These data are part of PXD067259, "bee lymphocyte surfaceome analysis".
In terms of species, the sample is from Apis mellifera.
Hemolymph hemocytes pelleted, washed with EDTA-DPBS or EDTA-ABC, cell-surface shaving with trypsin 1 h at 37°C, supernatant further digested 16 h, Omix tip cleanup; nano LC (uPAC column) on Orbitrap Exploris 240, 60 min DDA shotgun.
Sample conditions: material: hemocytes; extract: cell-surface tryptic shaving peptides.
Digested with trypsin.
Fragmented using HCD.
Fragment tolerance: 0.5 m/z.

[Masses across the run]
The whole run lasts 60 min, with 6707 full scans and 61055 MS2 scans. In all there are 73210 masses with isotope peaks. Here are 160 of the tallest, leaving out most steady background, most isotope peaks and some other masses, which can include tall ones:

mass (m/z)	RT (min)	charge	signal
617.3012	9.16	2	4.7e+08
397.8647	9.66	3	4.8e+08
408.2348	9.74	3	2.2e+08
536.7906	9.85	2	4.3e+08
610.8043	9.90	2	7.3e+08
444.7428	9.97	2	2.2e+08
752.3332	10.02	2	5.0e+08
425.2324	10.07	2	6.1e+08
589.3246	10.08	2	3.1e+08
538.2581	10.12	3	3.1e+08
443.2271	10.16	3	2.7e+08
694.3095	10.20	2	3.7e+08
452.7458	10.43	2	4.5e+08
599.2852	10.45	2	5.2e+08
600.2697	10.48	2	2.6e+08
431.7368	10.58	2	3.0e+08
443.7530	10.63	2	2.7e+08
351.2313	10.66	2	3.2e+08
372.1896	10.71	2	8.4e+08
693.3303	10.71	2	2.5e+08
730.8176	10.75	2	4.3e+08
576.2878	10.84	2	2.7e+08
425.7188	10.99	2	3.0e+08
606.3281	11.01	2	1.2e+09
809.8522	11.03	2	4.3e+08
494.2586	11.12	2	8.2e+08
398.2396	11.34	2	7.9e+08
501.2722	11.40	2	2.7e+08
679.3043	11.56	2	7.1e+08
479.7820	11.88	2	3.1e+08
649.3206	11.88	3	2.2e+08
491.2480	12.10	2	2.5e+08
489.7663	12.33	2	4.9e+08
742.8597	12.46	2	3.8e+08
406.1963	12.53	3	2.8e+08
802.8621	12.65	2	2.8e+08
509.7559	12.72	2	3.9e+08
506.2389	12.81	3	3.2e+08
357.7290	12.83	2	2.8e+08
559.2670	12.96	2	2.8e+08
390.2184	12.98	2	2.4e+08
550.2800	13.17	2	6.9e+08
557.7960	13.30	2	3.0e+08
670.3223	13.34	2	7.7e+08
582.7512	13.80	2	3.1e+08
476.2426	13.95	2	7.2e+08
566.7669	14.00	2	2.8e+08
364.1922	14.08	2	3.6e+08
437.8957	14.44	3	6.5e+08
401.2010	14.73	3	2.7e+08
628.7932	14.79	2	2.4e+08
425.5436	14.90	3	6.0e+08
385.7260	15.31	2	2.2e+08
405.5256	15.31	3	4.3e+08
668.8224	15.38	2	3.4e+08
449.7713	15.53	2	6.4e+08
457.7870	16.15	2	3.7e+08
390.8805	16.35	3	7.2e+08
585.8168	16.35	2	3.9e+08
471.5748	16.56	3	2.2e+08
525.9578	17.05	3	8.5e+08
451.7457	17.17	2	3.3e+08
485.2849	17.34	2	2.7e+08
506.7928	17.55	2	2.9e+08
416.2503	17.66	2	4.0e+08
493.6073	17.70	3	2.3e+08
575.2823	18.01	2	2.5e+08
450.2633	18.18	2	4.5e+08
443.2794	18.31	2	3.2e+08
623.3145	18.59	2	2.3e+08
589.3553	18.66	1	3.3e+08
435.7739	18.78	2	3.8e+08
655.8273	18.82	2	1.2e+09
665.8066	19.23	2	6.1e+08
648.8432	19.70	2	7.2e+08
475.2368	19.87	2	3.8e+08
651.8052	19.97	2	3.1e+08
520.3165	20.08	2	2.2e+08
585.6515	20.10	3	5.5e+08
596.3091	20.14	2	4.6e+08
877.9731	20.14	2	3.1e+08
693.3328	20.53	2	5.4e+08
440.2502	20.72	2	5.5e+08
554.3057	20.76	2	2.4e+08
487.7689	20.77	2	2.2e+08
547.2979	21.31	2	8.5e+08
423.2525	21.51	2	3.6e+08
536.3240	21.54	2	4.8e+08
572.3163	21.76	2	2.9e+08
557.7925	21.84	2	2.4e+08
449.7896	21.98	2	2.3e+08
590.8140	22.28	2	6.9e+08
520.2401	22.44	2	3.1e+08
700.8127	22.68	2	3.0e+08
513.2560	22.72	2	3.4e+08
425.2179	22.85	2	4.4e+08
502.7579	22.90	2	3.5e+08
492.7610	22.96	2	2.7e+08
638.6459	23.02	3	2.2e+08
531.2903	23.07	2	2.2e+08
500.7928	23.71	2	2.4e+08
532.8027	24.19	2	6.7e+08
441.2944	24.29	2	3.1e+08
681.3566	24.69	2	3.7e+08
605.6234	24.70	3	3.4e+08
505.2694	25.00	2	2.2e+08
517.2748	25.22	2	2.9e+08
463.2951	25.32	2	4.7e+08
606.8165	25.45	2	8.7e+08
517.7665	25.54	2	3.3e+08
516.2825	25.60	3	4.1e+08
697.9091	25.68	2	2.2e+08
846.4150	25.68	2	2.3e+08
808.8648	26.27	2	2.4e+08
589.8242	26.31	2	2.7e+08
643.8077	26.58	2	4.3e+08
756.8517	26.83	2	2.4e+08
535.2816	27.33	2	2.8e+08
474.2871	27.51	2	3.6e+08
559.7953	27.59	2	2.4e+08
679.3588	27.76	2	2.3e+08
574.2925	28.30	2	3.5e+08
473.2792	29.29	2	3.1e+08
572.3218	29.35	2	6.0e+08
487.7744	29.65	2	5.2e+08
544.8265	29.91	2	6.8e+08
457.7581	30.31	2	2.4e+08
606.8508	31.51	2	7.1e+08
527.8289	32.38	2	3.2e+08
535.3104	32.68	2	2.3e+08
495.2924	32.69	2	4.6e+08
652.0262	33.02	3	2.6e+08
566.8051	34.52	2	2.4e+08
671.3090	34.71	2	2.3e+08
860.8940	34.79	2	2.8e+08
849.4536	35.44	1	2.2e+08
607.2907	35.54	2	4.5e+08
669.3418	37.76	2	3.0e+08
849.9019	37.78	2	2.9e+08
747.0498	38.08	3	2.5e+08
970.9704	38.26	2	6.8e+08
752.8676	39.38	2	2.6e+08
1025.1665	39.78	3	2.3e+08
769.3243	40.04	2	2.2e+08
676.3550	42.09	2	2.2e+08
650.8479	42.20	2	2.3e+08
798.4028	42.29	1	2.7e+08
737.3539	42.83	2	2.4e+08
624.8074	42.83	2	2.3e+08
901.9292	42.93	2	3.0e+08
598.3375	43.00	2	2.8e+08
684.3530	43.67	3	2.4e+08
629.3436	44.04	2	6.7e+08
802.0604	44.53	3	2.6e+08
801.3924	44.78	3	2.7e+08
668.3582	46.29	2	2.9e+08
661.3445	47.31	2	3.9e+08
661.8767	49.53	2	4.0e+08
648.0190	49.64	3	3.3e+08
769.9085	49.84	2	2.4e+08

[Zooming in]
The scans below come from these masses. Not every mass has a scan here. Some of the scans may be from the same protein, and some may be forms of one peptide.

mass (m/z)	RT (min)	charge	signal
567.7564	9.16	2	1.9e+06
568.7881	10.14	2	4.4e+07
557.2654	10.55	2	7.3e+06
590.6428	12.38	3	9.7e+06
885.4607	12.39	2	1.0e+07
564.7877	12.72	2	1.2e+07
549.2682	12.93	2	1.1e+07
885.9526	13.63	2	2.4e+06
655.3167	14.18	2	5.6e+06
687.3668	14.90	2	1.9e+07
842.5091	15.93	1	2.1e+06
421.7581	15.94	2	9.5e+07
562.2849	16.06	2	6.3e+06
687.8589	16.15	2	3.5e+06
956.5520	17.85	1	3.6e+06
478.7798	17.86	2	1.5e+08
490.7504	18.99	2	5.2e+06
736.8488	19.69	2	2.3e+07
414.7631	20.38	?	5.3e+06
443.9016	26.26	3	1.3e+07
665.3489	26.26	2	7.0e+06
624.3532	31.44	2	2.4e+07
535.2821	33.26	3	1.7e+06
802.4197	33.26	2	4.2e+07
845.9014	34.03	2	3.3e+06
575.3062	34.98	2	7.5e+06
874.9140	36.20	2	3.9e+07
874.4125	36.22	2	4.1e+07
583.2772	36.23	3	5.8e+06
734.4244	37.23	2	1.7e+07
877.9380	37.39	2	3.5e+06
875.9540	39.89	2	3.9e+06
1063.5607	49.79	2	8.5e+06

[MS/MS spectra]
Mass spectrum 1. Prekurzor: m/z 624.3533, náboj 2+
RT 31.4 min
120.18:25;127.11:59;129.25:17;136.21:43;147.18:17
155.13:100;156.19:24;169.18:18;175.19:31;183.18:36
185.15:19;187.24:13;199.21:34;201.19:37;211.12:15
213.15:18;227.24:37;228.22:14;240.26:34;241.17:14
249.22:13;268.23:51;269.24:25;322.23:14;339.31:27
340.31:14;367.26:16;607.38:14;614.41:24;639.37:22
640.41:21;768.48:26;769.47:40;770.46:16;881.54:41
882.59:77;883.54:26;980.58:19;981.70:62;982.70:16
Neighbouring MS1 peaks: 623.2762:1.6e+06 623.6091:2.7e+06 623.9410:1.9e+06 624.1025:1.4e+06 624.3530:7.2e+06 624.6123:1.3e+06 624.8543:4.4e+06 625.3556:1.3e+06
Leading candidate: GPIVLETVTYR 99%
What each peak is: {"a2+": 127.11, "immonium Y": 136.21, "b2+": 155.13, "y1+": 175.19, "a3+": 240.26, "b3+": 268.23, "a4+": 339.31, "b4+": 367.26, "y5+": 639.37, "y6+": 768.48, "y7+": 881.54, "y8+": 980.58}

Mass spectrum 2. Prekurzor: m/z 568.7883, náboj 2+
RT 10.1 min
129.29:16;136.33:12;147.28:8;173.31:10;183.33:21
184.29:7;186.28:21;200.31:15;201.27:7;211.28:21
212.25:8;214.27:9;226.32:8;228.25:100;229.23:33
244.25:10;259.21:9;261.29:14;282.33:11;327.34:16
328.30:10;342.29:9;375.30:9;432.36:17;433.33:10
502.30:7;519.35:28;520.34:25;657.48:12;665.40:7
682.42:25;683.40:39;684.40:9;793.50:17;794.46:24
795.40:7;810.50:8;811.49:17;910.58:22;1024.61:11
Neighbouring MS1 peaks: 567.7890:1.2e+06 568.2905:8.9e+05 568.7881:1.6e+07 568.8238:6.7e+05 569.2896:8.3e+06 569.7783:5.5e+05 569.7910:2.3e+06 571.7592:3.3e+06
Leading candidate: INVQYSGNNK 99%
What each peak is: {"y1-H2O+": 129.29, "immonium Y": 136.33, "y1+": 147.28, "a2+": 200.31, "b2-NH3+": 211.28, "b2+": 228.25, "y2-NH3+": 244.25, "y2+": 261.29, "b3+": 327.34, "y3+": 375.30, "y4+": 432.36, "y5-NH3+": 502.30, "y5+": 519.35, "y6-NH3+": 665.40, "y6+": 682.42, "y7-NH3+": 793.50, "y7+": 810.50}

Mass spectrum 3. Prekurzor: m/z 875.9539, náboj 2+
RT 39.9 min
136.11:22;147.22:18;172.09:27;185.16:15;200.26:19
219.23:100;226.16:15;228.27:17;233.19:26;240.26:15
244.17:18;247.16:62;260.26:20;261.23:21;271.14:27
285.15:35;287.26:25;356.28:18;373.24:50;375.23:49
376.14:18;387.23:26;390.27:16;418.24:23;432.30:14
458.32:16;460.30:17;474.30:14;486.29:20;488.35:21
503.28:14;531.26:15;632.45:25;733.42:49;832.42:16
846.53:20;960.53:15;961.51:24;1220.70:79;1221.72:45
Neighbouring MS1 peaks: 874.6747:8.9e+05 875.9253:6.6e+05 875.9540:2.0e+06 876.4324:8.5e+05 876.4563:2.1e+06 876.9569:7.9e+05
Leading candidate: FVGNLPYNITNEELK 98%
What each peak is: {"immonium Y": 136.11, "y1+": 147.22, "a2+": 219.23, "b2+": 247.16, "y2+": 260.26, "a4+": 390.27, "b4+": 418.24, "a5+": 503.28, "b5+": 531.26, "y5+": 632.45, "y6+": 733.42, "y7+": 846.53, "y8+": 960.53, "y10+": 1220.70, "y10+ isotope": 1221.72}

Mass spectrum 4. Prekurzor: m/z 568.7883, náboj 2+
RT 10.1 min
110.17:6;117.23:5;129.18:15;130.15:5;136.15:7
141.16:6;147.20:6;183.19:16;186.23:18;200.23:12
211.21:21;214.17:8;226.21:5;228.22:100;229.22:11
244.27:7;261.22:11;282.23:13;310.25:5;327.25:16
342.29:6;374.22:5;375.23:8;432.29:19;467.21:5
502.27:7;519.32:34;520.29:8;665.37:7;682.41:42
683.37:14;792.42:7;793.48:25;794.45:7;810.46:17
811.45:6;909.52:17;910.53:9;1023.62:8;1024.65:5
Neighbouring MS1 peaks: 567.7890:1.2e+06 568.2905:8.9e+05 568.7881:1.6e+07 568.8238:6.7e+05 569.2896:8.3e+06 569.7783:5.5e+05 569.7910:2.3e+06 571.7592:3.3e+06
Same precursor as scan 2 and at about the same time. Recurring here: scan 2's b3+, y1+, y2+, y3+, y4+, y5+, y6+ and y7+.
Leading candidate: INVQYSGNNK 99%
What each peak is: {"y1-H2O+": 129.18, "immonium Y": 136.15, "y1+": 147.20, "a2+": 200.23, "b2-NH3+": 211.21, "b2+": 228.22, "y2-NH3+": 244.27, "y2+": 261.22, "b3-NH3+": 310.25, "b3+": 327.25, "y3+": 375.23, "y4+": 432.29, "y5-NH3+": 502.27, "y5+": 519.32, "y5+ isotope": 520.29, "y6-NH3+": 665.37, "y6+": 682.41, "y6+ isotope": 683.37, "y7-H2O+": 792.42, "y7-NH3+": 793.48, "y7-NH3+ isotope": 794.45, "y7+": 810.46, "y7+ isotope": 811.45, "y8+": 909.52, "y8+ isotope": 910.53, "y9+": 1023.62, "y9+ isotope": 1024.65}

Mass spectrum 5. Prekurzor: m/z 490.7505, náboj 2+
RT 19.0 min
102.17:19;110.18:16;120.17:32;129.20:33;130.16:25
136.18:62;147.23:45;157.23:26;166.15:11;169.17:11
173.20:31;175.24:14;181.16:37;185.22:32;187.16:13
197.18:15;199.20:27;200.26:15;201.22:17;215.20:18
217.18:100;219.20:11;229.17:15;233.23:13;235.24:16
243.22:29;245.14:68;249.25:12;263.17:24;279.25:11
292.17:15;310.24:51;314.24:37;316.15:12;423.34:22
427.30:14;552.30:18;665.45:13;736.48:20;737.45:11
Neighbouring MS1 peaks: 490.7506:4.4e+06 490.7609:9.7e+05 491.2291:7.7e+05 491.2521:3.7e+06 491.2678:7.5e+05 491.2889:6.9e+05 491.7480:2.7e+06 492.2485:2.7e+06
Leading candidate: DEAIELYK 99%
What each peak is: {"y1-H2O+": 129.20, "immonium Y": 136.18, "y1+": 147.23, "a2+": 217.18, "b2+": 245.14, "y2-H2O+": 292.17, "y2+": 310.24, "b3+": 316.15, "y3+": 423.34, "y4+": 552.30, "y5+": 665.45, "y6+": 736.48, "y6+ isotope": 737.45}

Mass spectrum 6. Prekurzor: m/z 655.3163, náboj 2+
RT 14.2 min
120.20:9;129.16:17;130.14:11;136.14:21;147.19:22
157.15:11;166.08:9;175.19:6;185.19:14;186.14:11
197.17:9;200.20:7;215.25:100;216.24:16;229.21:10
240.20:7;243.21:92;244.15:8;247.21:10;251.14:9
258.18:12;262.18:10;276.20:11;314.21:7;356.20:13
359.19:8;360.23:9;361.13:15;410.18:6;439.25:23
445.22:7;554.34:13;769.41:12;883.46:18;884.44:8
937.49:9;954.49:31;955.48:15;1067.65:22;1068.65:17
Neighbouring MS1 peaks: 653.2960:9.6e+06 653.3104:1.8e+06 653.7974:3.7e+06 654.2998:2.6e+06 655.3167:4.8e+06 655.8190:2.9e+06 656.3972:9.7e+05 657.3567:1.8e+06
Leading candidate: IELANNTDYEK 99%
What each peak is: {"y1-H2O+": 129.16, "immonium Y": 136.14, "y1+": 147.19, "a2+": 215.25, "b2+": 243.21, "y2-H2O+": 258.18, "y2+": 276.20, "b3+": 356.20, "y3+": 439.25, "y4+": 554.34, "y6+": 769.41, "y7+": 883.46, "y7+ isotope": 884.44, "y8-NH3+": 937.49, "y8+": 954.49, "y8+ isotope": 955.48, "y9+": 1067.65, "y9+ isotope": 1068.65}

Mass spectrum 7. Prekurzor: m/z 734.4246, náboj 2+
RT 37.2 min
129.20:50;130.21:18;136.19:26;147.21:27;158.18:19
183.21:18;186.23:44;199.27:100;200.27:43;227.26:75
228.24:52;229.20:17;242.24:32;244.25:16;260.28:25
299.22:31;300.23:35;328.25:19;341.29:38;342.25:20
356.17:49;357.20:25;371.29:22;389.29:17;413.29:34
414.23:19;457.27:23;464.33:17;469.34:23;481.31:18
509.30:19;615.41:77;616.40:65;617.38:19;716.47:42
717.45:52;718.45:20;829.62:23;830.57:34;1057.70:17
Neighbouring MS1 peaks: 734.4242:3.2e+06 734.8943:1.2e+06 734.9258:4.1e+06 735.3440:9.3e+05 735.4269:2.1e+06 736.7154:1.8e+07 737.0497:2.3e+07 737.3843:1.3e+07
Leading candidate: ILNANLITPEEIK 99%
What each peak is: {"y1-H2O+": 129.20, "y1+": 147.21, "a2+": 199.27, "b2+": 227.26, "y2-H2O+": 242.24, "y2+": 260.28, "b3+": 341.29, "y3-H2O+": 371.29, "y3+": 389.29, "b5-NH3+": 509.30, "y5+": 615.41, "y6+": 716.47, "y7+": 829.62}

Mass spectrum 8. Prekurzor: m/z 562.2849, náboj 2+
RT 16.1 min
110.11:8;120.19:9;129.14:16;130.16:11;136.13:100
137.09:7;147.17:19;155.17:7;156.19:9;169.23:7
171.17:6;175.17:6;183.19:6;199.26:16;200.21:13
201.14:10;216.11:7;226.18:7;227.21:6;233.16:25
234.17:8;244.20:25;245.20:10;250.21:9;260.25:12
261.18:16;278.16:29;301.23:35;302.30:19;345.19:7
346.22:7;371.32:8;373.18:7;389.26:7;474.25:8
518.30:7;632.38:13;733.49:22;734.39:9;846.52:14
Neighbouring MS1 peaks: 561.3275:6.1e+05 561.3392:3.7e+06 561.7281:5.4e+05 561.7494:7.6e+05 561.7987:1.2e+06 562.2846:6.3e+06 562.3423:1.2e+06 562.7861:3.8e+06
Against scan 3, the neutral mass is about 627.34 Da lighter. Recurring here: that scan's y1+, y2+, y5+, y6+ and y7+.
Leading candidate: YNITNEELK 99%
What each peak is: {"y1-H2O+": 129.14, "y1+": 147.17, "a2+": 250.21, "y2+": 260.25, "b2-NH3+": 261.18, "b2+": 278.16, "y3-H2O+": 371.32, "b3-H2O+": 373.18, "y3+": 389.26, "b4-H2O+": 474.25, "y4+": 518.30, "y5+": 632.38, "y6+": 733.49, "y6+ isotope": 734.39, "y7+": 846.52}

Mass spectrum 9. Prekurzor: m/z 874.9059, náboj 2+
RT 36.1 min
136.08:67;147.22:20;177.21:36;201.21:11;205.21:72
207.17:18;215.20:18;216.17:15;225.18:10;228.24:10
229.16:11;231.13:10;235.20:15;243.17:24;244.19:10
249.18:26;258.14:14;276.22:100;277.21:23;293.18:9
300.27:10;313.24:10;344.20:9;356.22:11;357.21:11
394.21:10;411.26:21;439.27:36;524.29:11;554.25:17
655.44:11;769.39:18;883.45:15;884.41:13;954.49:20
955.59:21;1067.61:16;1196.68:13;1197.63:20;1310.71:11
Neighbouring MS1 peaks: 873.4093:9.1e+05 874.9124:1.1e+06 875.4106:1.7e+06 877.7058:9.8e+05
Leading candidate: GFAYIELAN(deam)NTDYEK 30%
What each peak is: {"immonium Y": 136.08, "y1+": 147.22, "a2+": 177.21, "b2+": 205.21, "b3-H2O+": 258.14, "y2+ or b3+": 276.22, "a4+": 411.26, "y3+ or b4+": 439.27, "a5+": 524.29, "y4+": 554.25, "y5+": 655.44, "y6+": 769.39, "y7+": 884.41, "y8+": 955.59, "y10+": 1197.63, "y11+": 1310.71}

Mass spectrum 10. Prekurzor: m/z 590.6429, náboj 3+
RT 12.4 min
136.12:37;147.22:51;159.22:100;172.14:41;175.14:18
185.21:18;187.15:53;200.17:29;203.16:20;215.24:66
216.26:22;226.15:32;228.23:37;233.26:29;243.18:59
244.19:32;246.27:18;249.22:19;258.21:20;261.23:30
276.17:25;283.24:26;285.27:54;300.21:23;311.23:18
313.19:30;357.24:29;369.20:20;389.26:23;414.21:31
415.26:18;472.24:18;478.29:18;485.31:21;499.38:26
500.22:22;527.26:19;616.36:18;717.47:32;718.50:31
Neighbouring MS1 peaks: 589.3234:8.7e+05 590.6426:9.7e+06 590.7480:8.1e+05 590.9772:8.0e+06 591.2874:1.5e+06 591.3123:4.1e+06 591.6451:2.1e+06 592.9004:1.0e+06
Leading candidate: LENGIVQNGQTNQQVK 99%
What each peak is: {"y1+": 147.22, "a2+": 215.24, "y2-H2O+": 228.23, "b2+": 243.18, "y2+": 246.27, "b3+": 357.24, "b4+": 414.21, "y4-NH3+": 485.31, "a5+": 499.38, "b5+ or b10++": 527.26, "y5+": 616.36, "y6+": 717.47}

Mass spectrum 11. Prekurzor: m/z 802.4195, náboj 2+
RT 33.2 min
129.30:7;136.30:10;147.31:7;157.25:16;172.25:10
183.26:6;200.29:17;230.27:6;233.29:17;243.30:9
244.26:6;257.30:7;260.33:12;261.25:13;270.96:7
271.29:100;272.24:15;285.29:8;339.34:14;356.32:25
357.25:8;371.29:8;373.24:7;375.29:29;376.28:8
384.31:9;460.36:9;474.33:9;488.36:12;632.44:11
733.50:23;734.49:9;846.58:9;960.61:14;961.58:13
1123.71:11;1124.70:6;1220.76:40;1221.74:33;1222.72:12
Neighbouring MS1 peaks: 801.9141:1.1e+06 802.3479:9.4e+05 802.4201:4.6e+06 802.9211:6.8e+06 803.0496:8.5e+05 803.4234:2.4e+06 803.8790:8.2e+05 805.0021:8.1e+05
Relative to scan 3, this peptide measures about 147.07 Da lighter. The peaks in common include scan 3's y1+, y2+, y5+, y6+, y7+, y8+ and y10+. Moved by the same mass: scan 3's b4+ to 271.29 (b3+ here), b5+ to 384.31 (b4+ here).
Leading candidate: VGNLPYNITNEELK 99%
What each peak is: {"immonium Y": 136.30, "y1+": 147.31, "b2+": 157.25, "a3+ or y2-NH3+": 243.30, "y2+": 260.33, "b3+": 271.29, "a4+": 356.32, "y3-H2O+": 371.29, "b4+": 384.31, "y5+": 632.44, "y6+": 733.50, "y6+ isotope": 734.49, "y7+": 846.58, "y8+": 960.61, "y9+": 1123.71, "y9+ isotope": 1124.70, "y10+": 1220.76, "y10+ isotope": 1221.74}

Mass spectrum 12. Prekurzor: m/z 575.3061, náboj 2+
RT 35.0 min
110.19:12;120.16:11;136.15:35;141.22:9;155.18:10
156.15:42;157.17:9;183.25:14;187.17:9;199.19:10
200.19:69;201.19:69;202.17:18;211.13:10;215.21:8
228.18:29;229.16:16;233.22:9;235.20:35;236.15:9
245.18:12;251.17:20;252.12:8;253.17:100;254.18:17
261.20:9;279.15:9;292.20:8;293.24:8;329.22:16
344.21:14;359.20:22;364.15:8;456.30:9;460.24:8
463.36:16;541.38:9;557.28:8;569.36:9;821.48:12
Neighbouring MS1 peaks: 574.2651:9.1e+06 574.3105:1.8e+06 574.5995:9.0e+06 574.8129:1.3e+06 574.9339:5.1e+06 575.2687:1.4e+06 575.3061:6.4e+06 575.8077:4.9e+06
Leading candidate: NITPFNPLPH 99%
What each peak is: {"immonium H": 110.19, "immonium F": 120.16, "y1+": 156.15, "a2+": 200.19, "b2-NH3+": 211.13, "b2+": 228.18, "y2-H2O+": 235.20, "y2+": 253.17, "b3+": 329.22, "y4+": 463.36, "y7+": 821.48}

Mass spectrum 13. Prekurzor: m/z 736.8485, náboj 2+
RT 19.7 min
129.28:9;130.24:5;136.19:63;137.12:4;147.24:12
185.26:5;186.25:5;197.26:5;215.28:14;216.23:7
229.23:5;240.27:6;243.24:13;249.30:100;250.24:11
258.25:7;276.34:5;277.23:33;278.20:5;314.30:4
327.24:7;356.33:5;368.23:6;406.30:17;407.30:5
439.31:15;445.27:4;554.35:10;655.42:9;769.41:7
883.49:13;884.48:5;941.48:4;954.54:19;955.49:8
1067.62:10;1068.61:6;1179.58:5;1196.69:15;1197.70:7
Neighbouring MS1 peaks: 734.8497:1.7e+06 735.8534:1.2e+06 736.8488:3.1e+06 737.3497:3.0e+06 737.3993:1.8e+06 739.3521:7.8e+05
Relative to scan 6, this peptide measures about 163.06 Da heavier. Shared peaks include that scan's y1+, y2+, y3+, y4+, y6+, y7+, y8+ and y9+. Moved by the same mass: scan 6's b2+ to 406.30 (b3+ here).
Leading candidate: YIELANNTDYEK 99%
What each peak is: {"y1-H2O+": 129.28, "y1+": 147.24, "a2+": 249.30, "y2-H2O+": 258.25, "y2+": 276.34, "b2+": 277.23, "b3+": 406.30, "b3+ isotope": 407.30, "y3+": 439.31, "y4+": 554.35, "y5+": 655.42, "y6+": 769.41, "y7+": 883.49, "y7+ isotope": 884.48, "y8+": 954.54, "y8+ isotope": 955.49, "y9+": 1067.62, "y9+ isotope": 1068.61, "y10+": 1196.69, "b10+": 1197.70}

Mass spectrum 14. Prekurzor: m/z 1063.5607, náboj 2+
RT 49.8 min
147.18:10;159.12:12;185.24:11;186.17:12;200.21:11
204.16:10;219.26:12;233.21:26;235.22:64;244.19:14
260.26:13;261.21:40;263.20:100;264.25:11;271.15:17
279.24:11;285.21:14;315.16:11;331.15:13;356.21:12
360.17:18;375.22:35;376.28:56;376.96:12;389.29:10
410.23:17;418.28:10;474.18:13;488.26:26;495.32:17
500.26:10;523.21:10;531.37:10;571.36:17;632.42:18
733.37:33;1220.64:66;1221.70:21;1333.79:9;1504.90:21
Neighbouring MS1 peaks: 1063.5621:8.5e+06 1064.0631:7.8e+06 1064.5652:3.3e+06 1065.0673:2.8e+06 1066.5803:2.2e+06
Compared with scan 3, the neutral mass is about 375.21 Da heavier. Recurring here: that scan's y1+, y2+, y5+, y6+ and y10+.
Leading candidate: YVLFVGNLPYNITNEELK 99%
What each peak is: {"y1+": 147.18, "a2+": 235.22, "y2+": 260.26, "b2+": 263.20, "b3+": 376.28, "y3+": 389.29, "a4+": 495.32, "y4-H2O+": 500.26, "b4+": 523.21, "y5+": 632.42, "y6+": 733.37, "y10+": 1220.64, "y10+ isotope": 1221.70, "y11+": 1333.79, "y13+": 1504.90}

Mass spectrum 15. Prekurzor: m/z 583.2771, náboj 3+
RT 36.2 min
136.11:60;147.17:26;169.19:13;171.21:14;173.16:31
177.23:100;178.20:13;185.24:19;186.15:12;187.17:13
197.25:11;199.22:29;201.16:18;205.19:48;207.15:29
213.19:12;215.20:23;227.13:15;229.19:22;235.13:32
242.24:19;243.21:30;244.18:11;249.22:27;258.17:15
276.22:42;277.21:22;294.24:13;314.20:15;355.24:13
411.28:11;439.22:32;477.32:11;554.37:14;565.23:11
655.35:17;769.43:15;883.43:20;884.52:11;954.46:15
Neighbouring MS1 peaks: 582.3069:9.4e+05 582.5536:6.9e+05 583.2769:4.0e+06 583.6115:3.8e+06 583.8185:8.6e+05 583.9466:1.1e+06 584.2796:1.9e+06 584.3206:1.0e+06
Relative to scan 13, this peptide measures about 275.13 Da heavier. The peaks in common include that scan's y1+, y4+, y6+, y7+ and y8+.
Leading candidate: GFAYIELANNTDYEK 99%
What each peak is: {"immonium Y": 136.11, "y1+": 147.17, "a2+": 177.23, "b2-H2O+": 187.17, "b2+": 205.19, "b3-H2O+ or y2-H2O+": 258.17, "y2+ or b3+": 276.22, "a4+": 411.28, "y3+ or b4+": 439.22, "y4+": 554.37, "y6+": 769.43, "y7+": 883.43, "y7+ isotope": 884.52, "y8+": 954.46}

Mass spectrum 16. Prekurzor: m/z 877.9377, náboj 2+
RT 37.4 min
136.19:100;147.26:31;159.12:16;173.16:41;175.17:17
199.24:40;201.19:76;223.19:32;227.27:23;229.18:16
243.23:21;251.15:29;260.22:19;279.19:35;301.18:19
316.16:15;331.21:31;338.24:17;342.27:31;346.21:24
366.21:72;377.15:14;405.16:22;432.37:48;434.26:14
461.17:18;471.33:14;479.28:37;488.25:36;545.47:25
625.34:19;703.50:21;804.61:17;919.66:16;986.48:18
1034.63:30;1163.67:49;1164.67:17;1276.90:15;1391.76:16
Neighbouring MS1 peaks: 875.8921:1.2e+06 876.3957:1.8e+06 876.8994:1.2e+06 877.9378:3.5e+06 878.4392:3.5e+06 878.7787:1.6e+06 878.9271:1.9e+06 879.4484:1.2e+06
Leading candidate: ISYDIEDDTGTITALK 99%
What each peak is: {"immonium Y": 136.19, "y1+": 147.26, "a2+": 173.16, "b2+": 201.19, "y2-NH3+": 243.23, "y2+": 260.22, "y3+": 331.21, "b3-H2O+": 346.21, "y4+": 432.37, "b4-H2O+": 461.17, "b4+": 479.28, "y5+": 545.47, "y7+": 703.50, "y8+": 804.61, "y9+": 919.66, "y10+": 1034.63, "y11+": 1163.67, "y11+ isotope": 1164.67, "y12+": 1276.90, "y13+": 1391.76}

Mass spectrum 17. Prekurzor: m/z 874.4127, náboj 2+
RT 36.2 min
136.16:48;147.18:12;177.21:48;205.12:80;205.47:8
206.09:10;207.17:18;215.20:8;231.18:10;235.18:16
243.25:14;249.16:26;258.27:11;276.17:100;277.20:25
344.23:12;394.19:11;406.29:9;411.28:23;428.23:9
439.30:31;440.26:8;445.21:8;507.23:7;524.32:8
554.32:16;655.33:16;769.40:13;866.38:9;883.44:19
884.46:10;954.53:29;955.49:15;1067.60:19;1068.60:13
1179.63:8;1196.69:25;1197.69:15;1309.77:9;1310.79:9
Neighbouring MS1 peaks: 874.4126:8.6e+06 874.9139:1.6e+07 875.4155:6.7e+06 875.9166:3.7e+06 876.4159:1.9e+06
Same neutral mass as scan 15, at another charge and at about the same time. Shared peaks include that scan's b2+, y1+, y4+, y6+, y7+ and y8+.
Leading candidate: GFAYIELANNTDYEK 99%
What each peak is: {"immonium Y": 136.16, "y1+": 147.18, "a2+": 177.21, "b2+": 205.12, "b3-H2O+ or y2-H2O+": 258.27, "y2+ or b3+": 276.17, "a4+": 411.28, "y3+ or b4+": 439.30, "a5+": 524.32, "y4+": 554.32, "y5+": 655.33, "y6+": 769.40, "y7-NH3+": 866.38, "y7+": 883.44, "y7+ isotope": 884.46, "y8+": 954.53, "y8+ isotope": 955.49, "y9+": 1067.60, "y9+ isotope": 1068.60, "y10-NH3+": 1179.63, "y10+": 1196.69, "y10+ isotope": 1197.69, "y11+": 1309.77}

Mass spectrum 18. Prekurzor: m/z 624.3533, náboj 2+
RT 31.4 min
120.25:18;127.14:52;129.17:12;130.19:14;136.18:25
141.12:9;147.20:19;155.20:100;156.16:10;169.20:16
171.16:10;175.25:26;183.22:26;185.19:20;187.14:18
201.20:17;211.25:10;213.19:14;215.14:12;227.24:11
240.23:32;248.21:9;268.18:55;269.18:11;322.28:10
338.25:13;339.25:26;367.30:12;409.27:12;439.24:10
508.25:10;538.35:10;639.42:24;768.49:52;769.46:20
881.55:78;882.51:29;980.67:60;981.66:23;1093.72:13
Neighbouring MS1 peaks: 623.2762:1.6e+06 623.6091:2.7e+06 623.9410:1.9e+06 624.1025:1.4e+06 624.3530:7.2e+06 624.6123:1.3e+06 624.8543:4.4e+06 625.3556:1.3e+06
The same precursor as scan 1 and at about the same time. Recurring here: scan 1's b2+, b3+, b4+, y1+, y5+, y6+, y7+ and y8+.
Leading candidate: GPIVLETVTYR 99%
What each peak is: {"a2+": 127.14, "immonium Y": 136.18, "b2+": 155.20, "y1+": 175.25, "a3+": 240.23, "b3+": 268.18, "y2+": 338.25, "a4+": 339.25, "b4+": 367.30, "y3+": 439.24, "y4+": 538.35, "y5+": 639.42, "y6+": 768.49, "y6+ isotope": 769.46, "y7+": 881.55, "y7+ isotope": 882.51, "y8+": 980.67, "y8+ isotope": 981.66, "y9+": 1093.72}

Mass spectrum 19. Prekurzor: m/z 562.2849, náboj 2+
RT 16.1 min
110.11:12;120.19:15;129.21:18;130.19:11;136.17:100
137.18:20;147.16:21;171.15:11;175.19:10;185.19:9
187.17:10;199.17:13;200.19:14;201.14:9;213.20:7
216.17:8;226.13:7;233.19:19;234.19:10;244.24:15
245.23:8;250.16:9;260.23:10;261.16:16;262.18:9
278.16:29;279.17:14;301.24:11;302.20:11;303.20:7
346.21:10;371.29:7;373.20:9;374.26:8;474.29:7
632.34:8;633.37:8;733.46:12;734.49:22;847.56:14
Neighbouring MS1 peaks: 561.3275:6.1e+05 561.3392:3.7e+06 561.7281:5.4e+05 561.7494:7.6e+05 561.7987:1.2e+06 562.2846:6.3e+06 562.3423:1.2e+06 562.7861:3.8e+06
Same precursor as scan 8 and at about the same time. Recurring here: that scan's b2+, y1+, y5+ and y6+.
Leading candidate: YNITNEELK 99%
What each peak is: {"y1-H2O+": 129.21, "y1+": 147.16, "a2+": 250.16, "y2+ or b2-H2O+": 260.23, "b2-NH3+": 261.16, "b2+": 278.16, "y3-H2O+": 371.29, "b3-H2O+": 373.20, "b4-H2O+": 474.29, "y5+": 632.34, "y6+": 733.46}

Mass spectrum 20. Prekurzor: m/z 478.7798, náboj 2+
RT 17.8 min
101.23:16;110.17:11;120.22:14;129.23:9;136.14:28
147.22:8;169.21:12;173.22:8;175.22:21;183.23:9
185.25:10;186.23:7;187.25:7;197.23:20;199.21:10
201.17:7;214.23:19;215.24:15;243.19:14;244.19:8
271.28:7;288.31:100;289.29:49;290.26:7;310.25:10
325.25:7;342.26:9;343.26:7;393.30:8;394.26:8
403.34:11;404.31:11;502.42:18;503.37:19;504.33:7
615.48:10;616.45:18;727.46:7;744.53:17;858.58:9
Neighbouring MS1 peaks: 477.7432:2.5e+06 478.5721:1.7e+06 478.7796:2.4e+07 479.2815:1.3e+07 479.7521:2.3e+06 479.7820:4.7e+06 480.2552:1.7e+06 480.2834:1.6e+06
Leading candidate: VNQIVDIR 99%
What each peak is: {"y1+": 175.22, "b2-NH3+": 197.23, "b2+": 214.23, "y2-NH3+": 271.28, "y2+": 288.31, "b3-NH3+": 325.25, "b3+": 342.26, "y3+": 403.34, "y4+": 502.42, "y5+": 615.48}

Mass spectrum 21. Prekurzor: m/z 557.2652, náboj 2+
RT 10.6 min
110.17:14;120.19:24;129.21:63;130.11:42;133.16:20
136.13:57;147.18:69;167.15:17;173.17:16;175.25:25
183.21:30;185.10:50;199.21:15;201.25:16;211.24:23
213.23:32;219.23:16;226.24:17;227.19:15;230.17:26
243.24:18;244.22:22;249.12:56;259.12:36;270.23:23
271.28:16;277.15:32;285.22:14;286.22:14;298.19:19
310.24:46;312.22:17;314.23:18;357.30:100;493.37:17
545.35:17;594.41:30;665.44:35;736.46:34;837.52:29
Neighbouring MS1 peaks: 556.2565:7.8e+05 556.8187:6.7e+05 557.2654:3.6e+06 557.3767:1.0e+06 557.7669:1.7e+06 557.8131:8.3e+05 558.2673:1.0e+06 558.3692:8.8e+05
Leading candidate: M(ox)ETAAGNLYK 99%
What each peak is: {"a1+": 120.19, "y1-H2O+": 129.21, "immonium Y": 136.13, "y1+": 147.18, "a2+": 249.12, "b2-H2O+": 259.12, "b2+": 277.15, "y2+": 310.24, "y5+": 594.41, "y6+": 665.44, "y7+": 736.46, "y8+": 837.52}

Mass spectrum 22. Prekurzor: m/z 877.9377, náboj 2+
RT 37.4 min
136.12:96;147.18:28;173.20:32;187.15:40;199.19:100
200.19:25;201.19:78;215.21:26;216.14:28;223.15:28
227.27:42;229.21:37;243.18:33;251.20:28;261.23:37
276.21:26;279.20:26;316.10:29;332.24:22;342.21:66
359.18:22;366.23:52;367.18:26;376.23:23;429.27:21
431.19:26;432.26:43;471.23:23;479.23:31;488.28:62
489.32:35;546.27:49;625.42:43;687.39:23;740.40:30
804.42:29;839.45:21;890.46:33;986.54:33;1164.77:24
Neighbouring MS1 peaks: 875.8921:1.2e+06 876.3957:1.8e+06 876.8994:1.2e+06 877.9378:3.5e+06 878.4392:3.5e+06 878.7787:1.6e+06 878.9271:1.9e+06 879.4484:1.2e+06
The same precursor as scan 16 and at about the same time. Recurring here: that scan's b2+, b4+, y1+, y4+ and y8+.
Leading candidate: ISYDIEDDTGTITALK 90%
What each peak is: {"immonium Y": 136.12, "y1+": 147.18, "a2+": 173.20, "b2+": 201.19, "y2-NH3+": 243.18, "y4+": 432.26, "b4+": 479.23, "y13-H2O++": 687.39, "y8+": 804.42}

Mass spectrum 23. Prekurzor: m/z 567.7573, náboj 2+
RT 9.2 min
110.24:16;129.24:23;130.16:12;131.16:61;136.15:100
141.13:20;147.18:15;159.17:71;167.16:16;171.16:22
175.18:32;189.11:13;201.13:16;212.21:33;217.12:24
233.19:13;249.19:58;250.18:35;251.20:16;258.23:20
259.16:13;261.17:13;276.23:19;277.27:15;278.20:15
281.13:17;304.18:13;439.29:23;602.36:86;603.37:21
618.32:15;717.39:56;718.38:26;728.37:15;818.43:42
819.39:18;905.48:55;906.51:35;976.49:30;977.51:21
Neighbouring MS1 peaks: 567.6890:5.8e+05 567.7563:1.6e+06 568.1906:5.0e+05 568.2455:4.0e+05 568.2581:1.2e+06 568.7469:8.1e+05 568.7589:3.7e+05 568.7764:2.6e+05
Leading candidate: ASASTDYYTR 99%
What each peak is: {"a2+": 131.16, "immonium Y": 136.15, "b2-H2O+": 141.13, "b2+": 159.17, "y1+": 175.18, "b3-H2O+": 212.21, "y2-H2O+": 258.23, "y2+": 276.23, "y3+": 439.29, "y4+": 602.36, "y4+ isotope": 603.37, "y5+": 717.39, "y5+ isotope": 718.38, "y6+": 818.43, "y6+ isotope": 819.39, "y7+": 905.48, "y7+ isotope": 906.51, "y8+": 976.49, "y8+ isotope": 977.51}

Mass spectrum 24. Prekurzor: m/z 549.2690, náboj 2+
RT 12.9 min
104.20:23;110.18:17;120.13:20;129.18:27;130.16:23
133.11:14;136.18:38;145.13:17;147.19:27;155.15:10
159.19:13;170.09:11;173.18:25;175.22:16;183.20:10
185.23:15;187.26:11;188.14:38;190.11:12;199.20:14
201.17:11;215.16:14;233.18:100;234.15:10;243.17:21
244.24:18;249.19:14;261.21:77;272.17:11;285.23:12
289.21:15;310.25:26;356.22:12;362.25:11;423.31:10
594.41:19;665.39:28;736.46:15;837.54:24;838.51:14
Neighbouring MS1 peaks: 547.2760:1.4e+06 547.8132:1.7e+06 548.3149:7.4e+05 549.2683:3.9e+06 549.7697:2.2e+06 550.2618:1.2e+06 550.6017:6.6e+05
Relative to scan 21, this peptide measures about 15.99 Da lighter. Recurring here: that scan's y1+, y2+, y5+, y6+, y7+ and y8+. Moved by the same mass: that scan's b2+ to 261.21.
Leading candidate: METAAGNLYK 99%
What each peak is: {"y1-H2O+": 129.18, "immonium Y": 136.18, "y1+": 147.19, "a2+": 233.18, "b2-H2O+": 243.17, "b2+": 261.21, "y2+": 310.25, "b3+": 362.25, "y3+": 423.31, "y5+": 594.41, "y6+": 665.39, "y7+": 736.46, "y8+": 837.54, "y8+ isotope": 838.51}

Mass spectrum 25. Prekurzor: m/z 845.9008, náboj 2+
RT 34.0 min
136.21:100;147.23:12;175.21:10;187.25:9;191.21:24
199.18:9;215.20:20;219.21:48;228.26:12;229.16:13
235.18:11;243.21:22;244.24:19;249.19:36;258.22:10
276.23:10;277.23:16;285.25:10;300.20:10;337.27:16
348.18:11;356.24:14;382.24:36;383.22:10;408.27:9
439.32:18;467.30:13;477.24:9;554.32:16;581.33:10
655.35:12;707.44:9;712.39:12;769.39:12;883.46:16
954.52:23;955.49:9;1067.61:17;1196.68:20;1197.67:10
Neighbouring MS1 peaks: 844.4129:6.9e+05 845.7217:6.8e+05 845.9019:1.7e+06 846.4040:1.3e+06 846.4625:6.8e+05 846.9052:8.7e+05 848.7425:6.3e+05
Relative to scan 15, the neutral mass is about 57.02 Da lighter. The peaks in common include scan 15's y1+, y4+, y6+, y7+ and y8+.
Leading candidate: FAYIELANNTDYEK 99%
What each peak is: {"immonium Y": 136.21, "y1+": 147.23, "a2+": 191.21, "b2+": 219.21, "y2-H2O+": 258.22, "y2+": 276.23, "b3+": 382.24, "b3+ isotope": 383.22, "y3+": 439.32, "a4+": 467.30, "y4+": 554.32, "y5+": 655.35, "y6+": 769.39, "y7+": 883.46, "y8+": 954.52, "y8+ isotope": 955.49, "y9+": 1067.61, "y10+": 1196.68, "y10+ isotope": 1197.67}

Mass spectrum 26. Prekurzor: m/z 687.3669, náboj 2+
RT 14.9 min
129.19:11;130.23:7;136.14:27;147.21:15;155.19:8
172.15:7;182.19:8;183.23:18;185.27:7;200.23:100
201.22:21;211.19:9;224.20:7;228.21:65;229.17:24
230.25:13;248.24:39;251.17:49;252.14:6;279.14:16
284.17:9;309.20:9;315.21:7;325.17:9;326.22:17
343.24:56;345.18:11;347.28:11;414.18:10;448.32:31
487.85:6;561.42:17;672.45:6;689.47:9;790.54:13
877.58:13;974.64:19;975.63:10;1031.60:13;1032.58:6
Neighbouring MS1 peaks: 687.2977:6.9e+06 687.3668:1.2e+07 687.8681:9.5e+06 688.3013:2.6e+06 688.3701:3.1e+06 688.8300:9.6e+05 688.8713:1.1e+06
Leading candidate: LDNGPSTQITVTK 99%
What each peak is: {"y1-H2O+": 129.19, "y1+": 147.21, "b2-H2O+": 211.19, "b2+": 229.17, "y2+": 248.24, "a3+": 315.21, "b3-H2O+": 325.17, "b3-NH3+": 326.22, "b3+": 343.24, "y6++": 345.18, "y3+": 347.28, "y4+": 448.32, "y9++": 487.85, "y5+": 561.42, "y6-NH3+": 672.45, "y6+": 689.47, "y7+": 790.54, "y8+": 877.58, "y9+": 974.64, "y9+ isotope": 975.63, "y10+": 1031.60, "y10+ isotope": 1032.58}

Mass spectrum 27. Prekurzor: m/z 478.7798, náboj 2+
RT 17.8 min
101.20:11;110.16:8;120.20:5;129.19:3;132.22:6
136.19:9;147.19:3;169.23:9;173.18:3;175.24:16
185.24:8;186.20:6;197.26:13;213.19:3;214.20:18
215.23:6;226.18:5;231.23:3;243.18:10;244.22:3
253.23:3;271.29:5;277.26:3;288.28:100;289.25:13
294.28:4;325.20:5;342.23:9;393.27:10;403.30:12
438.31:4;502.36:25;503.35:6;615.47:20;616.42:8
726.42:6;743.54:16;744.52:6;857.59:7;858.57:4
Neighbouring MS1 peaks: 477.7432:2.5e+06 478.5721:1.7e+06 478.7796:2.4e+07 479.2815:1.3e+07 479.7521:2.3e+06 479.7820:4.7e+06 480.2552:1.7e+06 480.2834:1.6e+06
Same precursor as scan 20 and at about the same time. The peaks in common include that scan's b2+, b3+, y1+, y2+, y3+, y4+ and y5+.
Leading candidate: VNQIVDIR 99%
What each peak is: {"y1+": 175.24, "b2-NH3+": 197.26, "b2+": 214.20, "y2-NH3+": 271.29, "y2+": 288.28, "b3-NH3+": 325.20, "b3+": 342.23, "y3+": 403.30, "b4-NH3+": 438.31, "y4+": 502.36, "y4+ isotope": 503.35, "y5+": 615.47, "y5+ isotope": 616.42, "y6-NH3+": 726.42, "y6+": 743.54, "y6+ isotope": 744.52, "y7+": 857.59, "y7+ isotope": 858.57}

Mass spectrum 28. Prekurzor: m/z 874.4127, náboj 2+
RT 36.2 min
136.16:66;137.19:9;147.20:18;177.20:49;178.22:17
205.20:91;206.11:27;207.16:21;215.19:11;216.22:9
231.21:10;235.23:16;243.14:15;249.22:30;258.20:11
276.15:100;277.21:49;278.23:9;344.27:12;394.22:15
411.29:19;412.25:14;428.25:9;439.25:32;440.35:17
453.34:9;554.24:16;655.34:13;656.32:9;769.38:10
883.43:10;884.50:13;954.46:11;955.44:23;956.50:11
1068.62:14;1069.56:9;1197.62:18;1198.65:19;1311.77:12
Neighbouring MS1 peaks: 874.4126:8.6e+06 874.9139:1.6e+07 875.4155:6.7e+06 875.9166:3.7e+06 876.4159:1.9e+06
Same precursor as scan 17 and at about the same time. Shared peaks include that scan's b2+, y1+, y4+, y5+, y6+, y7+ and y8+.
Leading candidate: GFAYIELANNTDYEK 99%
What each peak is: {"immonium Y": 136.16, "y1+": 147.20, "a2+": 177.20, "b2+": 205.20, "b3-H2O+ or y2-H2O+": 258.20, "y2+ or b3+": 276.15, "a4+": 411.29, "y3+ or b4+": 439.25, "y4+": 554.24, "y5+": 655.34, "y6+": 769.38, "y7+": 883.43, "y8+": 954.46}

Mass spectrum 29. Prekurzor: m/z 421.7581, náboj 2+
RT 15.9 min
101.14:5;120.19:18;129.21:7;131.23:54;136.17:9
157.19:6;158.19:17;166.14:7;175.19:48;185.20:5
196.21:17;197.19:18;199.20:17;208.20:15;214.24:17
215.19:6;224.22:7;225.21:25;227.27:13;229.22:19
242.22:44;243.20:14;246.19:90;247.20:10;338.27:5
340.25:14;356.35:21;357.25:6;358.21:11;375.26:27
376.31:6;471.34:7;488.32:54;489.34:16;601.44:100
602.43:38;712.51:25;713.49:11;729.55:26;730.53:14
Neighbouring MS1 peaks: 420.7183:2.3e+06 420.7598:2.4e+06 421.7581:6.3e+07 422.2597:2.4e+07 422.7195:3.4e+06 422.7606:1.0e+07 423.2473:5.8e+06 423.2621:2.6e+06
Leading candidate: IQIIEAR 99%
What each peak is: {"y1-H2O+": 157.19, "y1-NH3+": 158.19, "y1+": 175.19, "a2+": 214.24, "b2-H2O+": 224.22, "b2-NH3+": 225.21, "y2-NH3+": 229.22, "b2+": 242.22, "y2+": 246.19, "b3-NH3+": 338.27, "y3-NH3+": 358.21, "y3+": 375.26, "y3+ isotope": 376.31, "y4-NH3+": 471.34, "y4+": 488.32, "y4+ isotope": 489.34, "y5+": 601.44, "y5+ isotope": 602.43, "y6-NH3+": 712.51, "y6-NH3+ isotope": 713.49, "y6+": 729.55, "y6+ isotope": 730.53}

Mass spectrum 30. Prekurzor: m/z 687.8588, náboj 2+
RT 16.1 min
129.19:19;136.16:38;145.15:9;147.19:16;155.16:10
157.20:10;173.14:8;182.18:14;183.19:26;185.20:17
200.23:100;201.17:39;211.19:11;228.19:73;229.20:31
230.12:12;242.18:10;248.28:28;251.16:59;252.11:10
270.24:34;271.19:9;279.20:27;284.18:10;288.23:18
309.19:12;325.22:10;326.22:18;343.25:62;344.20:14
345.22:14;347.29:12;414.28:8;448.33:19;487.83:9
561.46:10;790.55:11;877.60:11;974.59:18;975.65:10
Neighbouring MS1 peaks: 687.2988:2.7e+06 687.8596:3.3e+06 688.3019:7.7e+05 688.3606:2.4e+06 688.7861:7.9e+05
Relative to scan 26, this peptide measures about 0.98 Da heavier. Shared peaks include scan 26's y3+, y4+, y5+, y6++, y7+, y8+, y9+ and y9++.
Leading candidate: LDN(deam)GPSTQITVTK 99%
What each peak is: {"y1-H2O+": 129.19, "y1+": 147.19, "b2-H2O+": 211.19, "y2+": 248.28, "b3-H2O+": 326.22, "b3+": 344.20, "y6++": 345.22, "y3+": 347.29, "y4+": 448.33, "y9++": 487.83, "y5+": 561.46, "y7+": 790.55, "y8+": 877.60, "y9+": 974.59, "y9+ isotope": 975.65}

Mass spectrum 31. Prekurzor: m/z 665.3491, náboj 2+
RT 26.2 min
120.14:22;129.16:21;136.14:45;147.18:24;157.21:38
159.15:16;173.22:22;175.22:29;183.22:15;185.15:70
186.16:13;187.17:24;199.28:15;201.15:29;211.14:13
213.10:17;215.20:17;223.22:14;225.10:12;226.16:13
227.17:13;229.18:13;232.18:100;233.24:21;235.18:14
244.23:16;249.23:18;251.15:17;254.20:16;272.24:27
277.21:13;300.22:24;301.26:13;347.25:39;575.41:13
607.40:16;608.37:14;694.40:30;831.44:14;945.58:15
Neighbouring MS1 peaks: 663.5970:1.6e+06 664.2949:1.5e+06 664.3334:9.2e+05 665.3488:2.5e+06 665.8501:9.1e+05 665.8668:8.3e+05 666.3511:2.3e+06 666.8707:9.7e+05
Leading candidate: ALSLNHSFIN(deam)GR 99%
What each peak is: {"immonium F": 120.14, "a2+": 157.21, "y1+": 175.22, "b2+": 185.15, "y2-NH3+": 215.20, "y2+": 232.18, "a3+": 244.23, "b3-H2O+": 254.20, "b3+": 272.24, "y3+": 347.25, "y5+": 607.40, "y6+": 694.40, "y7+": 831.44, "y8+": 945.58}

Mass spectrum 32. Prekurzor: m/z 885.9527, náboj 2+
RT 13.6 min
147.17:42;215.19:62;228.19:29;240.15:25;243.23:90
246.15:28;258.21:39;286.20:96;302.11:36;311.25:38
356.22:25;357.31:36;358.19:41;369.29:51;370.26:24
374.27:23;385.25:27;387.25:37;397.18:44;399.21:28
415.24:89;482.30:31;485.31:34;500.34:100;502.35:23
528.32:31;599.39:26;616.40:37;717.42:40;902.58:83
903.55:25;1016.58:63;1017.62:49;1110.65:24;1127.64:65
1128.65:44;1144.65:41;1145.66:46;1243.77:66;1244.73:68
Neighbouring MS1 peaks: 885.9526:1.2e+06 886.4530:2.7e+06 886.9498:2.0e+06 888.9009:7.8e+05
Relative to scan 10, this peptide measures about 0.98 Da heavier. Shared peaks include that scan's b2+, y1+, y2+, y5+ and y6+.
Leading candidate: LEN(deam)GIVQNGQTNQQVK 98%
What each peak is: {"y1+": 147.17, "a2+": 215.19, "y2-H2O+": 228.19, "b2+": 243.23, "y2+": 246.15, "y3-H2O+": 356.22, "b3+": 358.19, "y3+": 374.27, "a4+": 387.25, "b4-H2O+": 397.18, "b4+": 415.24, "y4+": 502.35, "b5+": 528.32, "a6+ or y5-NH3+": 599.39, "y5+": 616.40, "y6+": 717.42, "y8+": 902.58, "y8+ isotope": 903.55, "y9+": 1016.58, "y9+ isotope": 1017.62, "y10+": 1144.65, "y11+": 1243.77}

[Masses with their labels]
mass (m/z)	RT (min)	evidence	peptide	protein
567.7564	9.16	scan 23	ASASTDYYTR	Pyruvate dehydrogenase E1 component subunit alpha (A0A7M7H5K1)
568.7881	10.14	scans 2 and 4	INVQYSGNNK	Glutamic acid-rich protein-like (A0A7M7MK91)
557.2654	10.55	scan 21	M(ox)ETAAGNLYK	Pyruvate dehydrogenase E1 component subunit alpha (A0A7M7H5K1)
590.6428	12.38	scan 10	LENGIVQNGQTNQQVK	Glutamic acid-rich protein-like (A0A7M7MK91)
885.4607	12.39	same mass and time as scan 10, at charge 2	LENGIVQNGQTNQQVK	Glutamic acid-rich protein-like (A0A7M7MK91)
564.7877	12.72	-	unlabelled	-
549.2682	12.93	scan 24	METAAGNLYK	Pyruvate dehydrogenase E1 component subunit alpha (A0A7M7H5K1)
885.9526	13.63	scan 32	LEN(deam)GIVQNGQTNQQVK	Glutamic acid-rich protein-like (A0A7M7MK91)
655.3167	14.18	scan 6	IELANNTDYEK	Glutamic acid-rich protein-like (A0A7M7MK91)
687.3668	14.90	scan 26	LDNGPSTQITVTK	Pyruvate dehydrogenase E1 component subunit alpha (A0A7M7H5K1)
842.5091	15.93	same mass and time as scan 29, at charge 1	IQIIEAR	Glutamic acid-rich protein-like (A0A7M7MK91)
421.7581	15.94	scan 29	IQIIEAR	Glutamic acid-rich protein-like (A0A7M7MK91)
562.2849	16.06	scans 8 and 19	YNITNEELK	Glutamic acid-rich protein-like (A0A7M7MK91)
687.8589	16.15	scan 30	LDN(deam)GPSTQITVTK	Pyruvate dehydrogenase E1 component subunit alpha (A0A7M7H5K1)
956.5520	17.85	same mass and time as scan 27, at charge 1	VNQIVDIR	Glutamic acid-rich protein-like (A0A7M7MK91)
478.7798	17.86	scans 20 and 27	VNQIVDIR	Glutamic acid-rich protein-like (A0A7M7MK91)
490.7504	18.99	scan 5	DEAIELYK	Pyruvate dehydrogenase E1 component subunit alpha (A0A7M7H5K1)
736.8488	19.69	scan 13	YIELANNTDYEK	Glutamic acid-rich protein-like (A0A7M7MK91)
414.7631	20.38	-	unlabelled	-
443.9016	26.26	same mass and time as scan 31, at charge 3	ALSLNHSFIN(deam)GR	Glutamic acid-rich protein-like (A0A7M7MK91)
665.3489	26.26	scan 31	ALSLNHSFIN(deam)GR	Glutamic acid-rich protein-like (A0A7M7MK91)
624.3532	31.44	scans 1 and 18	GPIVLETVTYR	Pyruvate dehydrogenase E1 component subunit alpha (A0A7M7H5K1)
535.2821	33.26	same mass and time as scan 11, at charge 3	VGNLPYNITNEELK	Glutamic acid-rich protein-like (A0A7M7MK91)
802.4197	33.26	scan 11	VGNLPYNITNEELK	Glutamic acid-rich protein-like (A0A7M7MK91)
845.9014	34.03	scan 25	FAYIELANNTDYEK	Glutamic acid-rich protein-like (A0A7M7MK91)
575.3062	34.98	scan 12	NITPFNPLPH	Pyruvate dehydrogenase E1 component subunit alpha (A0A7M7H5K1)
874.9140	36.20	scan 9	GFAYIELAN(deam)NTDYEK (only a guess)	Glutamic acid-rich protein-like (A0A7M7MK91), if the peptide is right
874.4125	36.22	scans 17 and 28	GFAYIELANNTDYEK	Glutamic acid-rich protein-like (A0A7M7MK91)
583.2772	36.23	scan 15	GFAYIELANNTDYEK	Glutamic acid-rich protein-like (A0A7M7MK91)
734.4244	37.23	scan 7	ILNANLITPEEIK	Pyruvate dehydrogenase E1 component subunit alpha (A0A7M7H5K1)
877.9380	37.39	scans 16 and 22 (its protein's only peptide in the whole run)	ISYDIEDDTGTITALK	Replication protein A 32 kDa subunit (A0A7M7FYH2) (rests on one peptide)
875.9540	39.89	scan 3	FVGNLPYNITNEELK	Glutamic acid-rich protein-like (A0A7M7MK91)
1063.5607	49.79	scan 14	YVLFVGNLPYNITNEELK	Glutamic acid-rich protein-like (A0A7M7MK91)

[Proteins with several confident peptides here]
- Scans 1, 5, 7, 12, 18, 21, 23, 24, 26 and 30: 7 peptides of Pyruvate dehydrogenase E1 component subunit alpha (551103, A0A7M7H5K1). These scans cover residues 51-71, 79-88, 241-250, 283-293, 329-341 and 384-393 of its 402 residues.
- Scans 2, 3, 4, 6, 8, 10, 11, 13, 14, 15, 17, 19, 20, 25, 27, 28, 29, 31 and 32: 13 peptides of Glutamic acid-rich protein-like (LOC113218556, A0A7M7MK91). These scans cover residues 40-55, 138-144, 360-377, 384-391, 402-428 and 430-439 of its 483 residues. Scan 9 may belong here too.